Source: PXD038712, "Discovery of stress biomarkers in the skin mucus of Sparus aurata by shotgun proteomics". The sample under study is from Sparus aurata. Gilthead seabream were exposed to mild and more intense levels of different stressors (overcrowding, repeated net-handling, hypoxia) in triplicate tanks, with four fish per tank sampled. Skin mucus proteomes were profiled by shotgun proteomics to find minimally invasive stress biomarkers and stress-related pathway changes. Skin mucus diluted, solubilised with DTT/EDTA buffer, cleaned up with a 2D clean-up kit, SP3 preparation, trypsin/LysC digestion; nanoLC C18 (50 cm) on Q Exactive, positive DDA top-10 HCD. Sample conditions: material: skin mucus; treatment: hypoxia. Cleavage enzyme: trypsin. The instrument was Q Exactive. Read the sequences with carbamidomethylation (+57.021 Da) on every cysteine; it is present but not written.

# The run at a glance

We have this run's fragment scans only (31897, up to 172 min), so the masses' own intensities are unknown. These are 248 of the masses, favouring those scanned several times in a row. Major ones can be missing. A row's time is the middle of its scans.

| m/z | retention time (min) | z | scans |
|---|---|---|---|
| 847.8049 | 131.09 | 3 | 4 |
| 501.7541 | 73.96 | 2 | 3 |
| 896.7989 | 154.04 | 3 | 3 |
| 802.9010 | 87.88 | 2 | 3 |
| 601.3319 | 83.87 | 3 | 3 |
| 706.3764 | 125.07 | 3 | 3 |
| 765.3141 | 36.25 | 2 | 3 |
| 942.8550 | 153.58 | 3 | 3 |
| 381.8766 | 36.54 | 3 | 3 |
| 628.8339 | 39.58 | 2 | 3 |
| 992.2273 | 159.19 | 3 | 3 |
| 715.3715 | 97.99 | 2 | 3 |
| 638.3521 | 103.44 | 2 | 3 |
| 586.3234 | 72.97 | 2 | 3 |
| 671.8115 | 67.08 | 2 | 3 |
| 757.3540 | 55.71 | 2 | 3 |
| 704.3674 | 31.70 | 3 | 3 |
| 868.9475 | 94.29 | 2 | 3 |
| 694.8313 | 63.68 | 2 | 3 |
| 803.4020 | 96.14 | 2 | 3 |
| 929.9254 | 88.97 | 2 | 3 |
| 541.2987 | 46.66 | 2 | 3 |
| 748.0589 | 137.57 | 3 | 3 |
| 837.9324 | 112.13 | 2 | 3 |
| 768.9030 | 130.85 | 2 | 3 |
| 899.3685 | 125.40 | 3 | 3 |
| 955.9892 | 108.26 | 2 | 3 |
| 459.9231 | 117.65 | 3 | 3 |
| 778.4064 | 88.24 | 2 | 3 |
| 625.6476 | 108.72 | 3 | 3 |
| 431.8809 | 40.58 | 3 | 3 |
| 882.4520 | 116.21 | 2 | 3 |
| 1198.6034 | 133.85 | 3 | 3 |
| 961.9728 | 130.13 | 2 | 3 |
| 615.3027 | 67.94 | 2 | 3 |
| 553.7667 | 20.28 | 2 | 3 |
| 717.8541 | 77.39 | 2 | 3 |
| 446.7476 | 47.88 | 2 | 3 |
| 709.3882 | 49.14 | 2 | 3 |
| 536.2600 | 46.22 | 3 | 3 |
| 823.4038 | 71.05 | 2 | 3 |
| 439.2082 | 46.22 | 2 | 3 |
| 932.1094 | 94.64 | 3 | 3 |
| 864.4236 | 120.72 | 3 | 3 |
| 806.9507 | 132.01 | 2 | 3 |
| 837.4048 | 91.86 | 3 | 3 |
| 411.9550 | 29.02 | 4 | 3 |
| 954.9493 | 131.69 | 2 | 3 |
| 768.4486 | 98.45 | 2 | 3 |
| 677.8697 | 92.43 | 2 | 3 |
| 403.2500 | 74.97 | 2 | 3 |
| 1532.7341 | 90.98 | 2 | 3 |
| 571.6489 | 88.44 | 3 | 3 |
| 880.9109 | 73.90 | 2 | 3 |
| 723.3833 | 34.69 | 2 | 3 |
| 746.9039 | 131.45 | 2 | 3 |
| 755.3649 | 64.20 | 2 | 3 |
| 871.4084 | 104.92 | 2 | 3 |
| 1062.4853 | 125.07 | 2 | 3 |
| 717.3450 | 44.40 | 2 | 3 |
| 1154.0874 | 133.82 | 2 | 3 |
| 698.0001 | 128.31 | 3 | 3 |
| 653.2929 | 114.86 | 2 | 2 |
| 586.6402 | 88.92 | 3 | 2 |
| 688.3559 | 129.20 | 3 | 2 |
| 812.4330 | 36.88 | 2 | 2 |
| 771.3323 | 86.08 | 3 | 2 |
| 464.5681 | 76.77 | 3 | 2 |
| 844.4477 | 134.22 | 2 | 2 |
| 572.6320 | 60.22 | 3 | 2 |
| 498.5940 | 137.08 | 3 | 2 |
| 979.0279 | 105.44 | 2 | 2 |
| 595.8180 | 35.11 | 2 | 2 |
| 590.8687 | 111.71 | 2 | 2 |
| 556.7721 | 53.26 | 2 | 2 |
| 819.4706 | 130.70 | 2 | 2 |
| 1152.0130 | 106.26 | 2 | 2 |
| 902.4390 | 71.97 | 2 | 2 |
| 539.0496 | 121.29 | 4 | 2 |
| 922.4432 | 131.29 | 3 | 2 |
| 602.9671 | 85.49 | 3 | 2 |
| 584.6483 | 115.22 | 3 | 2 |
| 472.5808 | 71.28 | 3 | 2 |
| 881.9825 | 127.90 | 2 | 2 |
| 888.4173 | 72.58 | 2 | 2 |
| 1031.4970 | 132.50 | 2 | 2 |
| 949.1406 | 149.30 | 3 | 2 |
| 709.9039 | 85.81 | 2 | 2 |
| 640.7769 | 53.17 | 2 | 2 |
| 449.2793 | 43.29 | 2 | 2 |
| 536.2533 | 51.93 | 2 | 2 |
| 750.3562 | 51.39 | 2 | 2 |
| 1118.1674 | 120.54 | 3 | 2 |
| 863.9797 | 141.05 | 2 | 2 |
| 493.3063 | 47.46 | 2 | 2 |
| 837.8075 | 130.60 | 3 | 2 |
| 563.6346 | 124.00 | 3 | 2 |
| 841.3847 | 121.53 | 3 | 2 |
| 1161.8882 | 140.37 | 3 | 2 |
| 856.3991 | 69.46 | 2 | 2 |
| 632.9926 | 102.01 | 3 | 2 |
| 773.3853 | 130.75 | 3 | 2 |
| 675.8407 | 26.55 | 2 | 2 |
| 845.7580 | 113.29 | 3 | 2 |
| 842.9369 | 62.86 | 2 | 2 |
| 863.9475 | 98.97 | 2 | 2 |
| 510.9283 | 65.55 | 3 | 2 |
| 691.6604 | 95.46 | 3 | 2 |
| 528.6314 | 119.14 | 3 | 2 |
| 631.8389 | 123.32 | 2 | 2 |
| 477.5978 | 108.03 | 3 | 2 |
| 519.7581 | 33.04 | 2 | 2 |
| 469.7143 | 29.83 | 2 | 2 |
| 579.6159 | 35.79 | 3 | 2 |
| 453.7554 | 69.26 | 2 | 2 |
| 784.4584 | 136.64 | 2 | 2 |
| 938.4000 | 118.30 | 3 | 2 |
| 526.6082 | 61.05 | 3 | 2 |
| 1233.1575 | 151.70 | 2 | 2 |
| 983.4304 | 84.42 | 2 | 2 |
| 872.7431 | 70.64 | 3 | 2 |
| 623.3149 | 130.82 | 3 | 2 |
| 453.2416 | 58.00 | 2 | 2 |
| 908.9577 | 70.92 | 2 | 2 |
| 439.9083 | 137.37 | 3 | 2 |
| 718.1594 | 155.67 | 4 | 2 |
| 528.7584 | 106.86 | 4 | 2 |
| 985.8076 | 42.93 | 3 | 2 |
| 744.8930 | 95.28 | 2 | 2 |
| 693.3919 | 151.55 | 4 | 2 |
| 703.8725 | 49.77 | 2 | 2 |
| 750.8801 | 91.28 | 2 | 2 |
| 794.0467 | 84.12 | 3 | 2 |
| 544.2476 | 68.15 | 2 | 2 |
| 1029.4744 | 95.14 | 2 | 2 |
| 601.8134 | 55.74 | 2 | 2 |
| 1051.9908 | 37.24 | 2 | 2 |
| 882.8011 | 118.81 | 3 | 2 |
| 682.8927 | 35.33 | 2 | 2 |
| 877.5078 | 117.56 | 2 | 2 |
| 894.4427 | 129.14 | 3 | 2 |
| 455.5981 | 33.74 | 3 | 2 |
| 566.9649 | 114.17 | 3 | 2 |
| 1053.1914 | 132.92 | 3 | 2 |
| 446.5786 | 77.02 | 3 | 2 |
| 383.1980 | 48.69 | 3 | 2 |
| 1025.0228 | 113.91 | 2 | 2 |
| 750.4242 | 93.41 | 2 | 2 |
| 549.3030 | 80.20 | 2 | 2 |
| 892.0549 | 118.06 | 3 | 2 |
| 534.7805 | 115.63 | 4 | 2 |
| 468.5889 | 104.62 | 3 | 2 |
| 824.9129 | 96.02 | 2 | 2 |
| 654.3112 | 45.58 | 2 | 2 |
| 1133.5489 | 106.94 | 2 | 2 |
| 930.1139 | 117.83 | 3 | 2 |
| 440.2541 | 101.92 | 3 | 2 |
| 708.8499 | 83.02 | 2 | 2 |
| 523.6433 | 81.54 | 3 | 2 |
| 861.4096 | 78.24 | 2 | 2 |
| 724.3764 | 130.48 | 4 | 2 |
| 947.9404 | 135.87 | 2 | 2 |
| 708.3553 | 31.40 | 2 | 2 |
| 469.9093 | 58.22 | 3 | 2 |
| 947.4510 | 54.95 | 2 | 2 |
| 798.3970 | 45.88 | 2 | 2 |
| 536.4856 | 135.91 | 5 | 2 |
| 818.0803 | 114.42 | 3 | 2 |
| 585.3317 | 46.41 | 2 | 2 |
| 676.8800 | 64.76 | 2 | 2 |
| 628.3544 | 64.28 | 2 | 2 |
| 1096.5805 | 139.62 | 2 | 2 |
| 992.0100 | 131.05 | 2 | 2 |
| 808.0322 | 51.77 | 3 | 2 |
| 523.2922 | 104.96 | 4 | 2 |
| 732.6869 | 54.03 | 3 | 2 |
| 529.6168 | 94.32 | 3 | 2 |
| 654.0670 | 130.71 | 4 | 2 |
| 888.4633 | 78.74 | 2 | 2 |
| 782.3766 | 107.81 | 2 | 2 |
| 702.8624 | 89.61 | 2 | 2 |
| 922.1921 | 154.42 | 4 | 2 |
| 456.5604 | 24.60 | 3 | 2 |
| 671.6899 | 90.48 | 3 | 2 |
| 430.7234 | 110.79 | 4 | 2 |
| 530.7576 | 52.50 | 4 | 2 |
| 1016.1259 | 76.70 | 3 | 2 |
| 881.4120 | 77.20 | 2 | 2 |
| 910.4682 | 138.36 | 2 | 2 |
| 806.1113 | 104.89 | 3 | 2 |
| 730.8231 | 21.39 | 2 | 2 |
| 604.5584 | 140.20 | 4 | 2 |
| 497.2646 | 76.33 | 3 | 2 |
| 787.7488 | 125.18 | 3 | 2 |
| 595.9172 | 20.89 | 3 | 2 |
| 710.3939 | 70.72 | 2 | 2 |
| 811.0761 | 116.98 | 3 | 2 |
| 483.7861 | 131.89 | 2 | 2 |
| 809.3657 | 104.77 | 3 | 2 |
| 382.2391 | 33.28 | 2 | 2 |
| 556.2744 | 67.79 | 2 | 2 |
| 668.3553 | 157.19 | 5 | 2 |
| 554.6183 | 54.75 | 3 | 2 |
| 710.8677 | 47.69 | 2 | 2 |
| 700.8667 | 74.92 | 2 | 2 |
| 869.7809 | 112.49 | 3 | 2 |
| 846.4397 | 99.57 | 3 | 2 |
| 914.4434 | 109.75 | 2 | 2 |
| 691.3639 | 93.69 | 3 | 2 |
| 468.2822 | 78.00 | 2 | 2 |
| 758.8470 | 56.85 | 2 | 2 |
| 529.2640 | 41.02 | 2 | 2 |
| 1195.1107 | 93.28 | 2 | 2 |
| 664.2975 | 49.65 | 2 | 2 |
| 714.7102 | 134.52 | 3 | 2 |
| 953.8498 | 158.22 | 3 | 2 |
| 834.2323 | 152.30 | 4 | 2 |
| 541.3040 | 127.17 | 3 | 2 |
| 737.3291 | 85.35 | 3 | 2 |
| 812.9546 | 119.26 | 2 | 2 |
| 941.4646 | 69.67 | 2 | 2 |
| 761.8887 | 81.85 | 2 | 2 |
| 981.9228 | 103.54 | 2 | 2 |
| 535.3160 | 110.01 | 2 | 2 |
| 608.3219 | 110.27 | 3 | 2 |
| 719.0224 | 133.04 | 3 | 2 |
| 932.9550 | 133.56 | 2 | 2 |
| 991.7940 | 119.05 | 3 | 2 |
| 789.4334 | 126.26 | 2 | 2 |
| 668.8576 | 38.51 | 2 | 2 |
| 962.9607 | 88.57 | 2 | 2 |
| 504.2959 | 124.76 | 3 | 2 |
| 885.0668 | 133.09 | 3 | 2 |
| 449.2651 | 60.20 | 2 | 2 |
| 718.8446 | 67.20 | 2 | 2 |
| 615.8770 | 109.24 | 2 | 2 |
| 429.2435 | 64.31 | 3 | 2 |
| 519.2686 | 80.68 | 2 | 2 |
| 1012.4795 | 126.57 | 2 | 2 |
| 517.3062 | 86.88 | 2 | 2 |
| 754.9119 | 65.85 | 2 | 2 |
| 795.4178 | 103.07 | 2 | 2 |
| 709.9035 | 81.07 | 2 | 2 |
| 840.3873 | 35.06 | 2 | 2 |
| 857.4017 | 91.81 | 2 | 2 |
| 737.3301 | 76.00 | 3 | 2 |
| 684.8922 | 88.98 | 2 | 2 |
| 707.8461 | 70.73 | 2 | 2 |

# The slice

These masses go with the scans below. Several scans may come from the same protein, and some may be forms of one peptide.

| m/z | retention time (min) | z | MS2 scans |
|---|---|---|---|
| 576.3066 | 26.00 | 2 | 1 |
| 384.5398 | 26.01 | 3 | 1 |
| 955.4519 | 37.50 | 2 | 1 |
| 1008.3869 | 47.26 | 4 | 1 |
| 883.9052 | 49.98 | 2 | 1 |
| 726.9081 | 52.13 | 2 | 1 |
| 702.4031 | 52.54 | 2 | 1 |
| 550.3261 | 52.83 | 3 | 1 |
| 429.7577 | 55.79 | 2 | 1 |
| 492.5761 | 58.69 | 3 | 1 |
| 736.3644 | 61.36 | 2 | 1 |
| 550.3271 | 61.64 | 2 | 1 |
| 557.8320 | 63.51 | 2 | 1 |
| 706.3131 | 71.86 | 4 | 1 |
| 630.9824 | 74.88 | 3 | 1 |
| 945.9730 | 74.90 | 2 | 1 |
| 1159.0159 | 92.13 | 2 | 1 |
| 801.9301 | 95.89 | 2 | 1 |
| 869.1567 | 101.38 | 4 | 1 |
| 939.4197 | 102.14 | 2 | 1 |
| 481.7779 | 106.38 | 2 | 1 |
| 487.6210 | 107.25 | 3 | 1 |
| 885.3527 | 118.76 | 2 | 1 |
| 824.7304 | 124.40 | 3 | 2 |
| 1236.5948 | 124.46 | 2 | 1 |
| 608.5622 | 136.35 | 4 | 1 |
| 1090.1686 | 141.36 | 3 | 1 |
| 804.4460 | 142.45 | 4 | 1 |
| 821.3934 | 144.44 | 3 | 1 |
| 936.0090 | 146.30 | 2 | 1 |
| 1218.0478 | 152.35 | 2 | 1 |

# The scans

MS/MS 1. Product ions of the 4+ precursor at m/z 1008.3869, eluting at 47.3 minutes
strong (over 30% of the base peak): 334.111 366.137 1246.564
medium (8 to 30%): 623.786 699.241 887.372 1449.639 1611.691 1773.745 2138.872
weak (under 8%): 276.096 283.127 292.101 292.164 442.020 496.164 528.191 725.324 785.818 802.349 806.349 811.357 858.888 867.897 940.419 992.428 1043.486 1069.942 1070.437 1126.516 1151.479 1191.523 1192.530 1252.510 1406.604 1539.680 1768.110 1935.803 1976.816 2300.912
ID: not identified

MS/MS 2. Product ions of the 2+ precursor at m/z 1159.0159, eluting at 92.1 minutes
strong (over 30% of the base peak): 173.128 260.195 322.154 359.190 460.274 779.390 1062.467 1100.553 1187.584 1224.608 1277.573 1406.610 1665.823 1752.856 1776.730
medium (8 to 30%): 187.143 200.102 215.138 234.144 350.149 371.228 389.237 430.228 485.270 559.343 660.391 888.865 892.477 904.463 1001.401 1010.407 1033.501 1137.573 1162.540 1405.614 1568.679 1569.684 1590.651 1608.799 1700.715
ID: WYNYDDSSVSPANEDQIVSK
Confidence: tentative, 60%
Alternative assignments: none found
From: Ubiquitin carboxyl-terminal hydrolase 15 (USP15, A0A671TSP2), if the peptide is right
Ion assignments:
m/z 1187.584: y11
m/z 1100.553: y10
m/z 322.154: a2
m/z 350.149: b2
m/z 234.144: y2
Probably mixed in: VSDTYSGPSSLSSSALPEATAYK (2+), giving y7 779.390, y8 892.477, y11 1137.573, y12 1224.608, y17 1665.823, y18 1752.856

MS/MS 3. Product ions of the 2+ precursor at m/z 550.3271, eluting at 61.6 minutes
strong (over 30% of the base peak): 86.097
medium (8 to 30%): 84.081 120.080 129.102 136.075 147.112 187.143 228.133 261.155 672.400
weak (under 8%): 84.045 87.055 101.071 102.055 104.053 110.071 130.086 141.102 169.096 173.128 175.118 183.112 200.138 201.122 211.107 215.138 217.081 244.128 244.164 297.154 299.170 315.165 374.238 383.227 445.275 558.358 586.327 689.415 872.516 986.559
ID: INSINIAINK
Confidence: confident, 99%
Alternative assignments: none found
From: a variant or close relative of Si:dkey-85k7.12 (A0A671UR72)
Ion assignments:
m/z 86.097: L/I immonium
m/z 228.133: b2
m/z 129.102: y1-H2O
m/z 147.112: y1
m/z 261.155: y2
m/z 84.081: K-NH3 immonium
m/z 672.400: y6
m/z 872.516: y8
m/z 445.275: y4
m/z 315.165: b3
m/z 183.112: internal SI-H2O
m/z 297.154: b3-H2O
m/z 374.238: y3
m/z 173.128: internal SI-CO
m/z 130.086: y1-NH3
m/z 211.107: b2-NH3
m/z 200.138: a2
m/z 299.170: internal NIA
m/z 87.055: N immonium
m/z 986.559: y9
m/z 201.122: internal SI
m/z 244.128: y2-NH3
m/z 558.358: y5

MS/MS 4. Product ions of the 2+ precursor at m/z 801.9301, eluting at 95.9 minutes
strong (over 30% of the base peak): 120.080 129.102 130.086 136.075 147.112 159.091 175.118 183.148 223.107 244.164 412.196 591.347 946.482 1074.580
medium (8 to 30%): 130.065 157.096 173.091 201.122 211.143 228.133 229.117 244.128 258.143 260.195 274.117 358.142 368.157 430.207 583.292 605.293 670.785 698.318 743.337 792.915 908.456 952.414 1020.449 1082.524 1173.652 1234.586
ID: GVSWVKPEEPSFLK
Confidence: confident, 99%
Alternative assignments: none found
From: Zgc:77056 (KIAA1143, A0A671VNJ4)
Ion assignments:
m/z 129.102: a2
m/z 946.482: y8
m/z 120.080: F immonium
m/z 159.091: W immonium
m/z 147.112: y1
m/z 1074.580: y9
m/z 591.347: y5
m/z 412.196: b4-H2O
m/z 130.086: y1-NH3
m/z 792.915: precursor-H2O++
m/z 430.207: b4
m/z 274.117: internal SW
m/z 260.195: y2
m/z 1173.652: y10
m/z 157.096: b2
m/z 244.128: b3

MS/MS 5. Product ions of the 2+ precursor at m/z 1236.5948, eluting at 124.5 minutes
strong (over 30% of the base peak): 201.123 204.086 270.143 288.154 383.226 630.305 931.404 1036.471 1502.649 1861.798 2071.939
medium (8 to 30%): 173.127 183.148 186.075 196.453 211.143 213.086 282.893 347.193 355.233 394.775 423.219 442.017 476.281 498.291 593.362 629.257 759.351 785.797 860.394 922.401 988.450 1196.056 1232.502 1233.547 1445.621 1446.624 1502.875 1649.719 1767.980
ID: TVSLPLPDFGPDSSAQTEPDAAEK
Confidence: confident, 99%
Alternative assignments: none found
From: tRNA (adenine(58)-N(1))-methyltransferase catalytic subunit TRMT61A (TRMT61A, A0A671XBG7)
Ion assignments:
m/z 1861.798: y18
m/z 931.404: y18++
m/z 630.305: y6
m/z 270.143: b3-H2O
m/z 2071.939: y20
m/z 201.123: b2
m/z 383.226: b4-H2O
m/z 288.154: b3
m/z 1036.471: y20++
m/z 1502.649: y15
m/z 1233.547: y12
m/z 173.127: a2
m/z 211.143: internal LP
m/z 1446.624: y14 M+1
m/z 860.394: y8
m/z 183.148: internal LP-CO
m/z 1649.719: y16
m/z 498.291: b5
m/z 1445.621: y14
m/z 629.257: internal PDFGPD
m/z 213.086: internal PD
m/z 759.351: y7
m/z 988.450: y9
m/z 593.362: b6-H2O
m/z 347.193: y3
m/z 922.401: y18-H2O++
m/z 423.219: internal PLPD

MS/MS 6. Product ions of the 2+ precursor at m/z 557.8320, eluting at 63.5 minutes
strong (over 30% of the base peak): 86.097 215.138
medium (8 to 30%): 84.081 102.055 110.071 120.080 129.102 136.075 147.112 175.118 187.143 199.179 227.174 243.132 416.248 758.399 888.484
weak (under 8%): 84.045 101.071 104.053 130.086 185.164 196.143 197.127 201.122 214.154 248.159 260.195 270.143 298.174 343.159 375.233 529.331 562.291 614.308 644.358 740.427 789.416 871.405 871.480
ID: LIVNLQTASR
Confidence: fairly confident, 90%
Alternative assignments: none found
From: Nicastrin (NCSTN, A0A671W3H6)
Ion assignments:
m/z 86.097: L/I immonium
m/z 199.179: a2
m/z 175.118: y1
m/z 888.484: y8
m/z 227.174: b2
m/z 789.416: y7
m/z 84.045: Q-NH3 immonium
m/z 101.071: Q immonium
m/z 562.291: y5
Probably mixed in: LEINDLPATK (2+), giving y1 147.112, b2 243.132, y2 248.159, y4 416.248, y5 529.331, y6 644.358, y7 758.399, y8 871.480

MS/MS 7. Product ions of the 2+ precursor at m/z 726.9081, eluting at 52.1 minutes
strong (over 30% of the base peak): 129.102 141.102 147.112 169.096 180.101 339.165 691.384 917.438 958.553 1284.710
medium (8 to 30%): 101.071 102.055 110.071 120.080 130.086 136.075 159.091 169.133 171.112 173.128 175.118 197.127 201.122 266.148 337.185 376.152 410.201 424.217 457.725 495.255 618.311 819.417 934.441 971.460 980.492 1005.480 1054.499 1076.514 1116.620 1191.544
ID: APPASAPVQTSVSLK
Confidence: confident, 99%
Alternative assignments: none found
From: tRNA (adenine(58)-N(1))-methyltransferase catalytic subunit TRMT61A (TRMT61A, A0A671XBG7)
Ion assignments:
m/z 141.102: a2
m/z 169.096: b2
m/z 1284.710: y13
m/z 958.553: y9
m/z 129.102: y1-H2O
m/z 147.112: y1
m/z 130.086: y1-NH3
m/z 101.071: Q immonium
m/z 1116.620: y11
m/z 266.148: b3
m/z 201.122: internal SL
m/z 173.128: internal SL-CO
m/z 495.255: b6
m/z 169.133: internal PV-CO
m/z 424.217: b5
m/z 197.127: internal PV
m/z 337.185: b4

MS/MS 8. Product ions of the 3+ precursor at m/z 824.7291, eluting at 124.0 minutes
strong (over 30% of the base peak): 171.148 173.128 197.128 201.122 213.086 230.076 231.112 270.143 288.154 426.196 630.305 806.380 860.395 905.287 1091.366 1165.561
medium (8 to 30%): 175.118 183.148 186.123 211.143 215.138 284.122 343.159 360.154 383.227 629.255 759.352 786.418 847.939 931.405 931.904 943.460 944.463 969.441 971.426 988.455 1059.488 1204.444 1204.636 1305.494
The same neutral mass as scan 5, at another charge and at about the same time. The peaks in common include scan 5's b2, b3, y6, y7, y8, y9 and y18++.
ID: TVSLPLPDFGPDSSAQTEPDAAEK
Confidence: fairly confident, 90%
Alternative assignments: none found
From: tRNA (adenine(58)-N(1))-methyltransferase catalytic subunit TRMT61A (TRMT61A, A0A671XBG7)
Ion assignments:
m/z 630.305: y6
m/z 201.122: b2
m/z 173.128: a2
m/z 270.143: b3-H2O
m/z 860.395: y8
m/z 288.154: b3
m/z 383.227: b4-H2O
m/z 931.904: y18++ M+1
m/z 360.154: internal PDF
m/z 629.255: internal PDFGPD
m/z 759.352: y7
m/z 988.455: y9
m/z 284.122: internal PDA
m/z 971.426: y9-NH3
m/z 1059.488: y10
m/z 931.405: y18++

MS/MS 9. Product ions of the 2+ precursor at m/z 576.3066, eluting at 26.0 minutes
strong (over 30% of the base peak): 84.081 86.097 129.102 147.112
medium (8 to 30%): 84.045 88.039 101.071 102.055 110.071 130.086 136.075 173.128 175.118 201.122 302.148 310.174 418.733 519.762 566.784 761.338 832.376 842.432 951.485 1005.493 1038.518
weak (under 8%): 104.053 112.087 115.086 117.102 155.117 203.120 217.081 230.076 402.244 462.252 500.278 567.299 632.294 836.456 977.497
ID: LSDLREQYK
Confidence: confident, 99%
Alternative assignments: none found
From: Si:dkey-85k7.12 (A0A671UR72)
Ion assignments:
m/z 86.097: L/I immonium
m/z 129.102: y1-H2O
m/z 84.081: K-NH3 immonium
m/z 147.112: y1
m/z 418.733: y6++
m/z 136.075: Y immonium
m/z 130.086: y1-NH3
m/z 173.128: a2
m/z 519.762: y8++
m/z 84.045: E-H2O immonium
m/z 1038.518: y8
m/z 201.122: b2
m/z 842.432: b7
m/z 101.071: Q immonium
m/z 310.174: y2
m/z 951.485: y7
m/z 102.055: E immonium
m/z 88.039: D immonium
m/z 1005.493: b8
m/z 836.456: y6
m/z 567.299: precursor-H2O++
m/z 977.497: a8
m/z 112.087: R-NH3 immonium

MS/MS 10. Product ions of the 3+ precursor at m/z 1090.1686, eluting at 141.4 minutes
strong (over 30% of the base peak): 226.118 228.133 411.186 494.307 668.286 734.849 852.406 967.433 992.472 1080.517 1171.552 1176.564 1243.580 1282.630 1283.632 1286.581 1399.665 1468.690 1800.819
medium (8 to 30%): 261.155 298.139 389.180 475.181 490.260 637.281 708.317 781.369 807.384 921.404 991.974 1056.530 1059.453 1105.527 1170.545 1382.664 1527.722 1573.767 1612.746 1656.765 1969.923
ID: NLSEVDRELDDLQEGSPQYLDALDEYNK
Confidence: fairly confident, 90%
Alternative assignments: none found
From: Occludin a (OCLN, A0A671TRS2)
Ion assignments:
m/z 1468.690: y12
m/z 1286.581: b11
m/z 967.433: y8
m/z 1800.819: b16
m/z 226.118: internal PQ
m/z 1171.552: b10
m/z 1243.580: y10
m/z 1080.517: y9
m/z 734.849: y12++
m/z 1399.665: b12
m/z 228.133: b2
m/z 852.406: y7
m/z 668.286: y5
m/z 1056.530: b9
m/z 991.974: y17++
m/z 1527.722: b13
m/z 389.180: internal PQY
m/z 1656.765: b14
m/z 1612.746: y14
m/z 298.139: b3-NH3
m/z 261.155: y2
m/z 781.369: y6
Probably mixed in: KYTAPAVCFMIPPTDPEAVAIADNMASQQK (3+), giving y4 490.260, y8 921.404, y10 1105.527, y11 1176.564, b11 1282.630

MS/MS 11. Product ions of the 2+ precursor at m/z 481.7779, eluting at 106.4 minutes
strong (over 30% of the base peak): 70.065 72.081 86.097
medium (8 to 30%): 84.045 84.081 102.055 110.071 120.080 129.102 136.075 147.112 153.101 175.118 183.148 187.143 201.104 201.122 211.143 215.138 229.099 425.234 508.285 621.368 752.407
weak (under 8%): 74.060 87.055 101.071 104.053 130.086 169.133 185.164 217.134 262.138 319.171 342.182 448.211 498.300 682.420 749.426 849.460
ID: LPMISFVR
Confidence: confident, 99%
Alternative assignments: none found
From: Si:dkey-85k7.12 (A0A671UR72)
Ion assignments:
m/z 86.097: L/I immonium
m/z 70.065: P immonium
m/z 72.081: V immonium
m/z 621.368: y5
m/z 752.407: y6
m/z 120.080: F immonium
m/z 425.234: y7++
m/z 201.104: internal PM-CO
m/z 508.285: y4
m/z 229.099: internal PM
m/z 175.118: y1
m/z 201.122: internal IS
m/z 183.148: a2
m/z 211.143: b2
m/z 104.053: M immonium
m/z 849.460: y7
m/z 342.182: b3

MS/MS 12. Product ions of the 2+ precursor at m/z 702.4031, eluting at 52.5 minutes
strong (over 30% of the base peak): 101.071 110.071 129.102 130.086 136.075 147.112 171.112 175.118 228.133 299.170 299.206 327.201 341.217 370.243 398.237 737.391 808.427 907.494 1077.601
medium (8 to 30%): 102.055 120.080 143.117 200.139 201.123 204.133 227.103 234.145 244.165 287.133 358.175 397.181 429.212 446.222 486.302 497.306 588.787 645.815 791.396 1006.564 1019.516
ID: VAGVAVVAPNANPPK
Confidence: confident, 99%
Alternative assignments: none found
From: Nicastrin (NCSTN, A0A671W3H6)
Ion assignments:
m/z 341.217: y3
m/z 129.102: y1-H2O
m/z 228.133: b3
m/z 737.391: y7
m/z 907.494: y9
m/z 808.427: y8
m/z 147.112: y1
m/z 299.170: internal AGVA
m/z 398.237: b5
m/z 171.112: b2
m/z 299.206: a4
m/z 327.201: b4
m/z 370.243: a5
m/z 1077.601: y11
m/z 130.086: y1-NH3
m/z 244.165: y2
m/z 143.117: a2
m/z 1006.564: y10
m/z 497.306: b6
m/z 200.139: a3
m/z 397.181: internal PNAN
m/z 791.396: y8-NH3

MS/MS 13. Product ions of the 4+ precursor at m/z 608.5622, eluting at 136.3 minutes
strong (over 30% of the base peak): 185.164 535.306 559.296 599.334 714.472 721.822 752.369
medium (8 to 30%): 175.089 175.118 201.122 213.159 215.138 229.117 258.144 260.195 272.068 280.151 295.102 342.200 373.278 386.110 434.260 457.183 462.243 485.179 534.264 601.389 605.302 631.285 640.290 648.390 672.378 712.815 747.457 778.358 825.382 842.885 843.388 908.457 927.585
ID: EIHQDWANREYIEVITSSIK
Confidence: fairly confident, 90%
Alternative assignments: none found
From: BRICK1 subunit of SCAR/WAVE actin nucleating complex (BRK1, A0A671XMY4)
Ion assignments:
m/z 535.306: y5
m/z 721.822: b11++
m/z 648.390: y6
m/z 843.388: b13++ M+1
m/z 260.195: y2
m/z 842.885: b13++
m/z 640.290: b10++
m/z 215.138: a2
m/z 631.285: b10-H2O++
m/z 712.815: b11-H2O++
m/z 434.260: y4
m/z 778.358: b12++
m/z 747.457: y7
m/z 342.200: internal IEV
Probably mixed in: AMSGLVEGTAGVFANSWK (3+), giving y4 534.264, y5 605.302, y6 752.369, y8 908.457

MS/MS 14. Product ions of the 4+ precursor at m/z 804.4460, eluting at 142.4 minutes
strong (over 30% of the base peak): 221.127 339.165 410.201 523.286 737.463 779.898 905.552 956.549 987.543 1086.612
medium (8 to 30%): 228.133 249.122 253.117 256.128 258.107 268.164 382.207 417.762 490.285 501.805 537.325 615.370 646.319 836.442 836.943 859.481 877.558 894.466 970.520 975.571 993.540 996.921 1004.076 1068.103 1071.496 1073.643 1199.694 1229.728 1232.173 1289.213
ID: LVSRPALPAPAVGIGTLHQQQQEAILTATFS
Confidence: fairly confident, 90%
Alternative assignments: none found
From: 2-oxoadipate dehydrogenase complex component E1 (DHTKD1, A0A671UUT2)
Ion assignments:
m/z 905.552: b9
m/z 737.463: b7
m/z 1232.173: b24++
m/z 1073.643: b11
m/z 877.558: a9
m/z 253.117: y2
m/z 537.325: b11++
m/z 417.762: b8++
m/z 859.481: b25+++
m/z 1229.728: b13
m/z 501.805: b10++
m/z 1068.103: b21++
m/z 615.370: b13++
m/z 268.164: internal PAV
m/z 1004.076: b20++
m/z 228.133: internal AVG

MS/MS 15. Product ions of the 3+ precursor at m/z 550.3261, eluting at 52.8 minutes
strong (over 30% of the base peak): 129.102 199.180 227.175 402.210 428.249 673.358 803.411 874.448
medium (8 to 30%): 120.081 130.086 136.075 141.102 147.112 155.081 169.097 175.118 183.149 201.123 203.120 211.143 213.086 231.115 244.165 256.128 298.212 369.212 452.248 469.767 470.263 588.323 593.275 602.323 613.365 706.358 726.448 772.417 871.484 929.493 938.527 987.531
ID: KIPASLTPDIGKPPSK
Confidence: fairly confident, 90%
Alternative assignments: none found
From: Exosome RNA helicase MTR4 (MTREX, A0A671V4T6)
Ion assignments:
m/z 129.102: y1-H2O
m/z 428.249: y4
m/z 938.527: y9
m/z 147.112: y1
m/z 613.365: y6
m/z 469.767: y9++
m/z 130.086: y1-NH3
m/z 726.448: y7

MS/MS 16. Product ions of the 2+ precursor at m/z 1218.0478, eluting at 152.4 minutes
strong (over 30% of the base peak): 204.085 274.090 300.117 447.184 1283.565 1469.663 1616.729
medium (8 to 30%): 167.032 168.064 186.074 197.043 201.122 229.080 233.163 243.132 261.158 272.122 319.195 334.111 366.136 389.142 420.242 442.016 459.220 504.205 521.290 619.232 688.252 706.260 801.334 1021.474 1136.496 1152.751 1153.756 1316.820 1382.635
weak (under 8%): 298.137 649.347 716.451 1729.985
ID: [+42.0106]-ADAFGDSLFSVFDDEQQTTTAK
Confidence: confident, 99%
Alternative assignments: none found
From: Exosome RNA helicase MTR4 (MTREX, A0A671V4T6)
Ion assignments:
m/z 300.117: b3
m/z 447.184: b4
m/z 1283.565: y11
m/z 1469.663: y13
m/z 1616.729: y14
m/z 688.252: b7-H2O
m/z 801.334: b8-H2O
m/z 706.260: b7
m/z 504.205: b5
m/z 1136.496: y10
m/z 229.080: b2
m/z 272.122: a3
m/z 233.163: internal LF-CO
m/z 1382.635: y12
m/z 521.290: y5
m/z 1021.474: y9
m/z 319.195: y3
m/z 619.232: b6
m/z 420.242: y4
m/z 261.158: internal LF
m/z 459.220: internal QQTT
m/z 201.122: y2-NH3
m/z 649.347: y6

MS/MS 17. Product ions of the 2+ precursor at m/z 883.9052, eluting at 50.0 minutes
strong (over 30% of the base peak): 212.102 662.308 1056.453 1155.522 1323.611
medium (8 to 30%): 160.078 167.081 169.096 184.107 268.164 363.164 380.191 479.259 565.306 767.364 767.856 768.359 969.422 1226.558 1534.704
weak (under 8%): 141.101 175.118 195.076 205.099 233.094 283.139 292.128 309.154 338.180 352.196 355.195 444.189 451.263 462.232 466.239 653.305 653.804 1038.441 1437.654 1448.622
ID: MTPNPAVSSDSDVQYR
Confidence: confident, 99%
Alternative assignments: none found
From: Trifunctional enzyme subunit alpha, mitochondrial (HADHA, A0A671Z208)
Ion assignments:
m/z 1056.453: y9
m/z 1323.611: y12
m/z 212.102: internal PN
m/z 662.308: y12++
m/z 1155.522: y10
m/z 169.096: internal PA
m/z 969.422: y8
m/z 768.359: y14++ M+1
m/z 380.191: internal PNPA
m/z 767.364: y6
m/z 1226.558: y11
m/z 565.306: y4
m/z 767.856: y14++
m/z 184.107: internal PN-CO
m/z 268.164: internal PAV
m/z 1534.704: y14
m/z 479.259: internal PNPAV
m/z 1437.654: y13
m/z 205.099: a2
m/z 175.118: y1
m/z 141.101: internal PA-CO
m/z 309.154: internal PNP
m/z 233.094: b2
m/z 466.239: y3
m/z 338.180: y2
m/z 283.139: internal NPA
m/z 355.195: internal PAVS
m/z 1038.441: y9-H2O
m/z 653.804: y12-H2O++ M+1
m/z 292.128: internal QY
m/z 653.305: y12-H2O++
m/z 444.189: b4

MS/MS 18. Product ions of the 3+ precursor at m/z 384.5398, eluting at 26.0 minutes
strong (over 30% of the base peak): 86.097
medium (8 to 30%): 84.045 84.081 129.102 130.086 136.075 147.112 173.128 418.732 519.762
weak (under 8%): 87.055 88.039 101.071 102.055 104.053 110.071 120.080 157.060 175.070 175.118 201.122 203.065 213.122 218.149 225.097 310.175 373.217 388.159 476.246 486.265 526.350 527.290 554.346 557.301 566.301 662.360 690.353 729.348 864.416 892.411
Same neutral mass as scan 9, at another charge and at about the same time. The peaks in common include scan 9's b2, y1, y2, y6++ and y8++.
ID: LSDLREQYK
Confidence: confident, 99%
Alternative assignments: none found
From: Si:dkey-85k7.12 (A0A671UR72)
Ion assignments:
m/z 86.097: L/I immonium
m/z 136.075: Y immonium
m/z 418.732: y6++
m/z 519.762: y8++
m/z 129.102: y1-H2O
m/z 84.081: K-NH3 immonium
m/z 147.112: y1
m/z 130.086: y1-NH3
m/z 173.128: a2
m/z 84.045: E-H2O immonium
m/z 476.246: y7++
m/z 102.055: E immonium
m/z 201.122: b2
m/z 310.175: y2
m/z 527.290: internal LREQ
m/z 101.071: Q immonium
m/z 203.065: internal SD
m/z 175.070: internal SD-CO
m/z 88.039: D immonium

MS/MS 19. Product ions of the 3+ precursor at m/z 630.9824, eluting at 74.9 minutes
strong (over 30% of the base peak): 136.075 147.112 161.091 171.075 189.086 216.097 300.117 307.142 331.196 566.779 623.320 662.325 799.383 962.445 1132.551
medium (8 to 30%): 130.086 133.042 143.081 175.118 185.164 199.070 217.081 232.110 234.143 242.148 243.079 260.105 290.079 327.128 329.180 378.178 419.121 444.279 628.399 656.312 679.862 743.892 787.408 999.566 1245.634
ID: TSESGALIGLYHGQVACK
Confidence: confident, 99%
Alternative assignments: none found
From: Trifunctional enzyme subunit alpha, mitochondrial (HADHA, A0A671Z208)
Ion assignments:
m/z 1132.551: y10
m/z 161.091: a2
m/z 189.086: b2
m/z 171.075: b2-H2O
m/z 662.325: y6
m/z 799.383: y7
m/z 566.779: y10++
m/z 147.112: y1
m/z 962.445: y8
m/z 307.142: y2
m/z 623.320: y11++
m/z 216.097: internal SGA
m/z 136.075: Y immonium
m/z 300.117: b3-H2O
m/z 1245.634: y11
m/z 199.070: internal SE-H2O
m/z 329.180: internal SGAL
m/z 787.408: y15++
m/z 217.081: internal SE
m/z 378.178: y3
m/z 130.086: y1-NH3
m/z 242.148: internal GAL
m/z 679.862: y12++
m/z 743.892: y14++
m/z 133.042: C(cam) immonium

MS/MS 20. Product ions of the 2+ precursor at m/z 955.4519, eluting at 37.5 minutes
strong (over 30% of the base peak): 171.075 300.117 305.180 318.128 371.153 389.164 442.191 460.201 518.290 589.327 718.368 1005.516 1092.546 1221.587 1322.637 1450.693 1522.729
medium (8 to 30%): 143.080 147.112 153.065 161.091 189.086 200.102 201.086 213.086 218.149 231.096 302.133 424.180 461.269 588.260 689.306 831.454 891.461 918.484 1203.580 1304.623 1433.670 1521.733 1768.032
ID: STEAAQTESSSLEAGGVSAK
Confidence: confident, 99%
Alternative assignments: none found
From: NudC domain-containing protein 3 (NUDCD3, A0A671YM32)
Ion assignments:
m/z 1322.637: y14
m/z 1092.546: y12
m/z 300.117: b3-H2O
m/z 589.327: y7
m/z 305.180: y3
m/z 1221.587: y13
m/z 389.164: b4
m/z 518.290: y6
m/z 318.128: b3
m/z 718.368: y8
m/z 1450.693: y15
m/z 171.075: b2-H2O
m/z 1005.516: y11
m/z 371.153: b4-H2O
m/z 460.201: b5
m/z 442.191: b5-H2O
m/z 1522.729: y16 M+1
m/z 1521.733: y16
m/z 189.086: b2
m/z 1433.670: y15-NH3
m/z 918.484: y10
m/z 831.454: y9
m/z 461.269: y5
m/z 302.133: internal TEA
m/z 689.306: b7
m/z 161.091: a2
m/z 143.080: internal AA
m/z 588.260: b6
m/z 201.086: internal EA
m/z 218.149: y2
m/z 200.102: internal AQ
m/z 231.096: internal TE
m/z 147.112: y1
m/z 1203.580: y13-H2O
m/z 1304.623: y14-H2O
m/z 213.086: internal TE-H2O

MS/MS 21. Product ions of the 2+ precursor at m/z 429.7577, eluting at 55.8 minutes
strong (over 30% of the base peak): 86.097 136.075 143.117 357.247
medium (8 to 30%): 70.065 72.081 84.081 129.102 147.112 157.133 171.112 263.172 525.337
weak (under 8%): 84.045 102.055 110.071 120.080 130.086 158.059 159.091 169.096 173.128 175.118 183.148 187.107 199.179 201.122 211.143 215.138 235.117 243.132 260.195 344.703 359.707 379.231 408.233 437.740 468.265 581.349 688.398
ID: GLYPAPLK
Confidence: leaning, 75%
Alternative assignments: none found
From: Trifunctional enzyme subunit alpha, mitochondrial (HADHA, A0A671Z208), if the peptide is right
Ion assignments:
m/z 136.075: Y immonium
m/z 86.097: L/I immonium
m/z 143.117: a2
m/z 357.247: y3
m/z 525.337: y5
m/z 70.065: P immonium
m/z 147.112: y1
m/z 129.102: y1-H2O
m/z 171.112: b2
m/z 84.081: K-NH3 immonium
m/z 263.172: y5++
m/z 688.398: y6
m/z 130.086: y1-NH3
m/z 169.096: internal PA
m/z 211.143: internal PL
m/z 183.148: internal PL-CO
m/z 260.195: y2
m/z 344.703: y6++
m/z 379.231: internal PAPL

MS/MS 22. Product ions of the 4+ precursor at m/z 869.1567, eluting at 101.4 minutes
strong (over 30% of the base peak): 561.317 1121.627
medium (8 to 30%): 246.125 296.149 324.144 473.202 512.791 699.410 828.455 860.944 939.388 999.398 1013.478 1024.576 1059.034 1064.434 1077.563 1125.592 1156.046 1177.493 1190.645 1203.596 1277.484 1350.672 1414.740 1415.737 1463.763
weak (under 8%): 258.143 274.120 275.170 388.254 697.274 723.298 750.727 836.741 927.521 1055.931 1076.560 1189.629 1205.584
ID: SHLDDESTNYDKPPYDYSPQPPVESNLPLR
Confidence: fairly confident, 90%
Alternative assignments: none found
From: Occludin a (OCLN, A0A671TRS2)
Ion assignments:
m/z 561.317: y10++
m/z 1121.627: y10
m/z 1024.576: y9
m/z 1064.434: b18++
m/z 828.455: y7
m/z 473.202: internal PPYD
m/z 512.791: y9++
m/z 939.388: b16++
m/z 699.410: y6
m/z 1277.484: b11
m/z 999.398: b9
m/z 1055.931: b18-NH3++
m/z 927.521: y8
m/z 723.298: internal PPYDYS
m/z 697.274: b6

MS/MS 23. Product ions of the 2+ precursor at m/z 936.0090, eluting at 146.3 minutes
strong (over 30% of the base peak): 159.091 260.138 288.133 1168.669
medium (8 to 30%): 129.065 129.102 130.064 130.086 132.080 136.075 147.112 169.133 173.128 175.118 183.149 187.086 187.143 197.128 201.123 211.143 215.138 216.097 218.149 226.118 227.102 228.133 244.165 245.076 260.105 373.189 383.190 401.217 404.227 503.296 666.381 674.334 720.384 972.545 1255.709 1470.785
ID: TWITNSPVADIAVVWAK
Confidence: confident, 99%
Alternative assignments: none found
From: Glutaryl-CoA dehydrogenase, mitochondrial (GCDH, A0A671XQ71)
Ion assignments:
m/z 288.133: b2
m/z 260.138: a2
m/z 159.091: W immonium
m/z 1168.669: y11
m/z 147.112: y1
m/z 129.102: y1-H2O
m/z 404.227: y3
m/z 215.138: internal IT
m/z 503.296: y4
m/z 1470.785: y14
m/z 201.123: y2-NH3
m/z 216.097: internal TN
m/z 401.217: b3
m/z 130.086: y1-NH3
m/z 1255.709: y12
m/z 197.128: internal PV
m/z 169.133: internal PV-CO
m/z 383.190: internal PVAD
m/z 218.149: y2
m/z 187.143: internal IT-CO
m/z 972.545: y9

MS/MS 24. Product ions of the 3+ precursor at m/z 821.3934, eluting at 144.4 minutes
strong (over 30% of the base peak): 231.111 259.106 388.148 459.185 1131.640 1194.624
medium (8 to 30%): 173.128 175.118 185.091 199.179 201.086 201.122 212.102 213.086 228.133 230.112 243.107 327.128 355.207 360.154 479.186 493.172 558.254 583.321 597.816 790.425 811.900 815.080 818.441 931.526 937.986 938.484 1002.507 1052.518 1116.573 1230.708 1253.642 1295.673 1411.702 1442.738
ID: [-17.0265]-QFEAVYGNQFTPCQLLLDHAK
Confidence: fairly confident, 90%
Alternative assignments: none found
From: Trifunctional enzyme subunit alpha, mitochondrial (HADHA, A0A671Z208)
Ion assignments:
m/z 388.148: b3
m/z 1194.624: y10
m/z 459.185: b4
m/z 259.106: b2
m/z 231.111: a2
m/z 1295.673: y11
m/z 201.086: internal EA
m/z 201.122: y2-NH3
m/z 1002.507: y17++
m/z 243.107: internal NQ
m/z 1442.738: y12
m/z 360.154: a3
m/z 355.207: y3
m/z 597.816: y10++
m/z 558.254: b5
m/z 583.321: y5

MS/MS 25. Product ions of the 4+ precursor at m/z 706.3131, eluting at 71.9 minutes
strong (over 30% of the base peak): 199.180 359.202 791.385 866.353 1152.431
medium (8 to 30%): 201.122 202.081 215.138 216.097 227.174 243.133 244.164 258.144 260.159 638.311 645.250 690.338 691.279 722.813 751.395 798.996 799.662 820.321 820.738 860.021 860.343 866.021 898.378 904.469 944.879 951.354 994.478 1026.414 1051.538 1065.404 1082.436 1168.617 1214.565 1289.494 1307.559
ID: LLSNSQQYHDTFVHSNMECGDSPR
Confidence: fairly confident, 90%
Alternative assignments: none found
From: Si:dkey-85k7.12 (A0A671UR72)
Ion assignments:
m/z 199.180: a2
m/z 866.353: y22+++ M+1
m/z 1152.431: y10
m/z 359.202: y3
m/z 227.174: b2
m/z 1065.404: y9
m/z 645.250: y11++
m/z 866.021: y22+++
m/z 820.321: y7
m/z 1026.414: y17++
m/z 691.279: y6
m/z 1289.494: y11
m/z 202.081: internal SN
m/z 944.879: y16++
m/z 201.122: internal LS
m/z 951.354: y8
m/z 216.097: internal SQ
m/z 798.996: y20+++

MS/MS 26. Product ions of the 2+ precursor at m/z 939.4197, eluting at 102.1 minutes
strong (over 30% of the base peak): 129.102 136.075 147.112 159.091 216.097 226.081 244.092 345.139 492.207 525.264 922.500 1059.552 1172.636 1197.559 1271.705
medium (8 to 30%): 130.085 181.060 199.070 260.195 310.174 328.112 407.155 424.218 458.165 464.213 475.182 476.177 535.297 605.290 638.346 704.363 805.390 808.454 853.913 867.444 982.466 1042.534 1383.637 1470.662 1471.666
ID: ENYSWSQDYTDVEIK selected as M+1
Confidence: confident, 99%
Alternative assignments: none found
From: NudC domain-containing protein 3 (NUDCD3, A0A671YM32)
Ion assignments:
m/z 136.075: Y immonium
m/z 244.092: b2
m/z 216.097: a2
m/z 129.102: y1-H2O
m/z 1197.559: y10
m/z 147.112: y1
m/z 226.081: b2-H2O
m/z 159.091: W immonium
m/z 1383.637: y11
m/z 1471.666: y12 M+1
m/z 982.466: y8
m/z 476.177: b4-H2O
m/z 130.085: y1-NH3
m/z 407.155: b3
m/z 867.444: y7
m/z 1470.662: y12
m/z 260.195: y2

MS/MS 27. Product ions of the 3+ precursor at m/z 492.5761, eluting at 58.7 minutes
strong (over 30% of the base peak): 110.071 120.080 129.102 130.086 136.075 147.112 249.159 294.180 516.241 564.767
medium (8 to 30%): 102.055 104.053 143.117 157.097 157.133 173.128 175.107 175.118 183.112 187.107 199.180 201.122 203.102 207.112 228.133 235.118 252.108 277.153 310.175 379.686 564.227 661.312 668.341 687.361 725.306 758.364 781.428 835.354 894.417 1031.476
ID: LYAPHNDEIEFK
Confidence: confident, 99%
Alternative assignments: none found
From: Sushi domain-containing protein (A0A671VW49)
Ion assignments:
m/z 136.075: Y immonium
m/z 110.071: H immonium
m/z 129.102: y1-H2O
m/z 120.080: F immonium
m/z 147.112: y1
m/z 130.086: y1-NH3
m/z 516.241: y8++
m/z 249.159: a2
m/z 294.180: y2
m/z 564.767: y9++
m/z 235.118: internal PH
m/z 894.417: y7
m/z 102.055: E immonium
m/z 277.153: b2
m/z 1031.476: y8
m/z 252.108: internal HN

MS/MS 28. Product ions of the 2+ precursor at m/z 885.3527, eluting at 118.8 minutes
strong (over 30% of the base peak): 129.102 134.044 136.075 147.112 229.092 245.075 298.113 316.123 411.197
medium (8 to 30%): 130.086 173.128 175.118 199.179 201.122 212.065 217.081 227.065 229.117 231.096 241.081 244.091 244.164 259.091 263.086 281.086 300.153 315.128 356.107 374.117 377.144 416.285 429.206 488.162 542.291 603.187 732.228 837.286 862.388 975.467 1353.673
ID: NNSLLSFGGDEEDEED
Confidence: fairly confident, 90%
Alternative assignments: none found
From: Zgc:77056 (KIAA1143, A0A671VNJ4)
Ion assignments:
m/z 245.075: y2-H2O
m/z 298.113: b3-H2O
m/z 229.092: b2
m/z 411.197: b4-H2O
m/z 316.123: b3
m/z 134.044: y1
m/z 429.206: b4
m/z 374.117: y3-H2O
m/z 201.122: internal SL
m/z 241.081: internal EE-H2O
m/z 259.091: internal EE
m/z 263.086: y2
m/z 212.065: b2-NH3
m/z 173.128: internal SL-CO
m/z 231.096: internal EE-CO
m/z 542.291: b5
m/z 377.144: internal FGGD

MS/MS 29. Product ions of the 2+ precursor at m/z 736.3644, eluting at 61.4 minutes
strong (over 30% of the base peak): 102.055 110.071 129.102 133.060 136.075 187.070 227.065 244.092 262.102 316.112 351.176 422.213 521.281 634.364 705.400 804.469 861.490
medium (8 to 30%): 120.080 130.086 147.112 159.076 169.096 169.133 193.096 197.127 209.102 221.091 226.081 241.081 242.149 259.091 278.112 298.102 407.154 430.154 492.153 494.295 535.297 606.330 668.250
ID: VNHAVLAVGYGEEN
Confidence: confident, 99%
Alternative assignments: none found
From: Pro-cathepsin H (CTSH, A0A671XI91)
Ion assignments:
m/z 244.092: y2-H2O
m/z 705.400: b7
m/z 422.213: b4
m/z 136.075: Y immonium
m/z 521.281: b5
m/z 187.070: internal GE
m/z 133.060: y1
m/z 634.364: b6
m/z 110.071: H immonium
m/z 804.469: b8
m/z 861.490: b9
m/z 316.112: internal GEE
m/z 262.102: y2
m/z 102.055: E immonium
m/z 351.176: b3
m/z 221.091: internal GY
m/z 159.076: internal GE-CO
m/z 668.250: y6
m/z 259.091: internal EE
m/z 430.154: y4-H2O
m/z 407.154: internal GYGE
m/z 193.096: internal GY-CO
m/z 241.081: internal EE-H2O
m/z 298.102: internal GEE-H2O
m/z 209.102: internal HA
m/z 278.112: internal GYG

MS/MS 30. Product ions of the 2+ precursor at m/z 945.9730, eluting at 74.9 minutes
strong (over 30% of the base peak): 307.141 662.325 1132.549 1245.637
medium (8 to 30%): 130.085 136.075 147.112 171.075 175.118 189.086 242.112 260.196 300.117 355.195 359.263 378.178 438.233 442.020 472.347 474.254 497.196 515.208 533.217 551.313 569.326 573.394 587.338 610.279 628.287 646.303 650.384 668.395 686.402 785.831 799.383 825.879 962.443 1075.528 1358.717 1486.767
Same neutral mass as scan 19, at another charge and at about the same time. Shared peaks include that scan's y1, y2, y3, y6, y7, y8, y10 and y11.
ID: TSESGALIGLYHGQVACK
Confidence: confident, 99%
Alternative assignments: none found
From: Trifunctional enzyme subunit alpha, mitochondrial (HADHA, A0A671Z208)
Ion assignments:
m/z 1132.549: y10
m/z 1245.637: y11
m/z 307.141: y2
m/z 662.325: y6
m/z 962.443: y8
m/z 378.178: y3
m/z 1358.717: y12
m/z 799.383: y7
m/z 147.112: y1
m/z 628.287: b7-H2O
m/z 515.208: b6-H2O
m/z 533.217: b6
m/z 300.117: b3-H2O
m/z 171.075: b2-H2O
m/z 136.075: Y immonium
m/z 646.303: b7
m/z 189.086: b2
m/z 1486.767: y14
m/z 130.085: y1-NH3
m/z 1075.528: y9

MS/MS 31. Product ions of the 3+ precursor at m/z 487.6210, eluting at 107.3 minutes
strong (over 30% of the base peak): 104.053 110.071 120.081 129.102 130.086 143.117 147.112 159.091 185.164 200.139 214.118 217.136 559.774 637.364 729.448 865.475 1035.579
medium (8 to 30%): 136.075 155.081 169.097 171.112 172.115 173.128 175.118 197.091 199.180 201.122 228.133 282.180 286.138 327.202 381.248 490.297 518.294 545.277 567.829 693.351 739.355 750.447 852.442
ID: IAQAVTLTVAQAFK
Confidence: tentative, 60%
Alternative assignments: none found
From: Si:dkey-71h2.2 (si:dkey-71h2.2, A0A671VC55), if the peptide is right
Ion assignments:
m/z 120.081: F immonium
m/z 129.102: y1-H2O
m/z 147.112: y1
m/z 130.086: y1-NH3

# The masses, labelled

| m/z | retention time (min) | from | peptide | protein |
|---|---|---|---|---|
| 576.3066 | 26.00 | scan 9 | LSDLREQYK | Si:dkey-85k7.12 (A0A671UR72) |
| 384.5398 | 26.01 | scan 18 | LSDLREQYK | Si:dkey-85k7.12 (A0A671UR72) |
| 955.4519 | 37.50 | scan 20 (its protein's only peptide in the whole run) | STEAAQTESSSLEAGGVSAK | NUDCD3 (rests on one peptide) |
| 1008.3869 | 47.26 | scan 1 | unlabelled | - |
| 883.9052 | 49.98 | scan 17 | MTPNPAVSSDSDVQYR | HADHA |
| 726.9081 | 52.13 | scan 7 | APPASAPVQTSVSLK | TRMT61A |
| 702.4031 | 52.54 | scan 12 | VAGVAVVAPNANPPK | NCSTN |
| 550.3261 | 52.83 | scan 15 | KIPASLTPDIGKPPSK | MTREX |
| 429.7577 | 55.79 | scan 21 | GLYPAPLK (uncertain) | HADHA, if the peptide is right |
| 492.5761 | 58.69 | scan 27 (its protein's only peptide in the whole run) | LYAPHNDEIEFK | Sushi domain-containing protein (A0A671VW49) (rests on one peptide) |
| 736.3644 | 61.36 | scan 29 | VNHAVLAVGYGEEN | CTSH |
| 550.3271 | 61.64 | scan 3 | INSINIAINK | a variant or close relative of Si:dkey-85k7.12 (A0A671UR72) |
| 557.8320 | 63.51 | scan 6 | LIVNLQTASR | NCSTN |
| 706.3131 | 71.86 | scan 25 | LLSNSQQYHDTFVHSNMECGDSPR | Si:dkey-85k7.12 (A0A671UR72) |
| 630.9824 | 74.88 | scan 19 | TSESGALIGLYHGQVACK | HADHA |
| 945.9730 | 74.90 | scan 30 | TSESGALIGLYHGQVACK | HADHA |
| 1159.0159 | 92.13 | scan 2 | WYNYDDSSVSPANEDQIVSK (uncertain) | USP15, if the peptide is right |
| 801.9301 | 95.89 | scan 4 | GVSWVKPEEPSFLK | Zgc:77056 (A0A671VNJ4) |
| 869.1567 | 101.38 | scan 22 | SHLDDESTNYDKPPYDYSPQPPVESNLPLR | OCLN |
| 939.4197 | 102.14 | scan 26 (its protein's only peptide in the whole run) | ENYSWSQDYTDVEIK selected as M+1 | NUDCD3 (rests on one peptide) |
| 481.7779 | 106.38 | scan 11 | LPMISFVR | Si:dkey-85k7.12 (A0A671UR72) |
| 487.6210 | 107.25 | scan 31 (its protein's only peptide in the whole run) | IAQAVTLTVAQAFK (uncertain) | si:dkey-71h2.2, if the peptide is right (rests on one peptide) |
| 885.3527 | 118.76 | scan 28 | NNSLLSFGGDEEDEED | Zgc:77056 (A0A671VNJ4) |
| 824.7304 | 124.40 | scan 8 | TVSLPLPDFGPDSSAQTEPDAAEK | TRMT61A |
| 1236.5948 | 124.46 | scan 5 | TVSLPLPDFGPDSSAQTEPDAAEK | TRMT61A |
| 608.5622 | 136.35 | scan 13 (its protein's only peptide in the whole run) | EIHQDWANREYIEVITSSIK | BRK1 (rests on one peptide) |
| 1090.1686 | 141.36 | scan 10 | NLSEVDRELDDLQEGSPQYLDALDEYNK | OCLN |
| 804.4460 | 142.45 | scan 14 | LVSRPALPAPAVGIGTLHQQQQEAILTATFS | DHTKD1 |
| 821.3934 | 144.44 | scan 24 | [-17.0265]-QFEAVYGNQFTPCQLLLDHAK | HADHA |
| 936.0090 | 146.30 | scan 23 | TWITNSPVADIAVVWAK | GCDH |
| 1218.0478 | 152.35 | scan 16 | [+42.0106]-ADAFGDSLFSVFDDEQQTTTAK | MTREX |

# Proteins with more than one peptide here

- Scans 3, 9, 11, 18 and 25: 4 peptides of Si:dkey-85k7.12 (A0A671UR72) or of its close relatives.
- Scans 4 and 28: 2 peptides of Zgc:77056 (KIAA1143, A0A671VNJ4). These scans cover residues 8-21 and 149-164 of its 164 residues.
- Scans 5, 7 and 8: 2 peptides of tRNA (adenine(58)-N(1))-methyltransferase catalytic subunit TRMT61A (TRMT61A, A0A671XBG7). These scans cover residues 242-280 of its 303 residues.
- Scans 6 and 12: 2 peptides of Nicastrin (NCSTN, A0A671W3H6). These scans cover residues 125-139 and 399-408 of its 713 residues.
- Scans 10 and 22: 2 peptides of Occludin a (OCLN, A0A671TRS2). These scans cover residues 325-354 and 433-460 of its 498 residues.
- Scans 15 and 16: 2 peptides of Exosome RNA helicase MTR4 (MTREX, A0A671V4T6). These scans cover residues 2-39 of its 1036 residues.
- Scans 17, 19, 24 and 30: 3 peptides of Trifunctional enzyme subunit alpha, mitochondrial (HADHA, A0A671Z208). These scans cover residues 333-350, 661-676 and 735-755 of its 763 residues. Scan 21 may belong here too.
- Scans 20 and 26: 2 peptides of NudC domain-containing protein 3 (NUDCD3, A0A671YM32). These scans cover residues 116-135 and 193-207 of its 366 residues.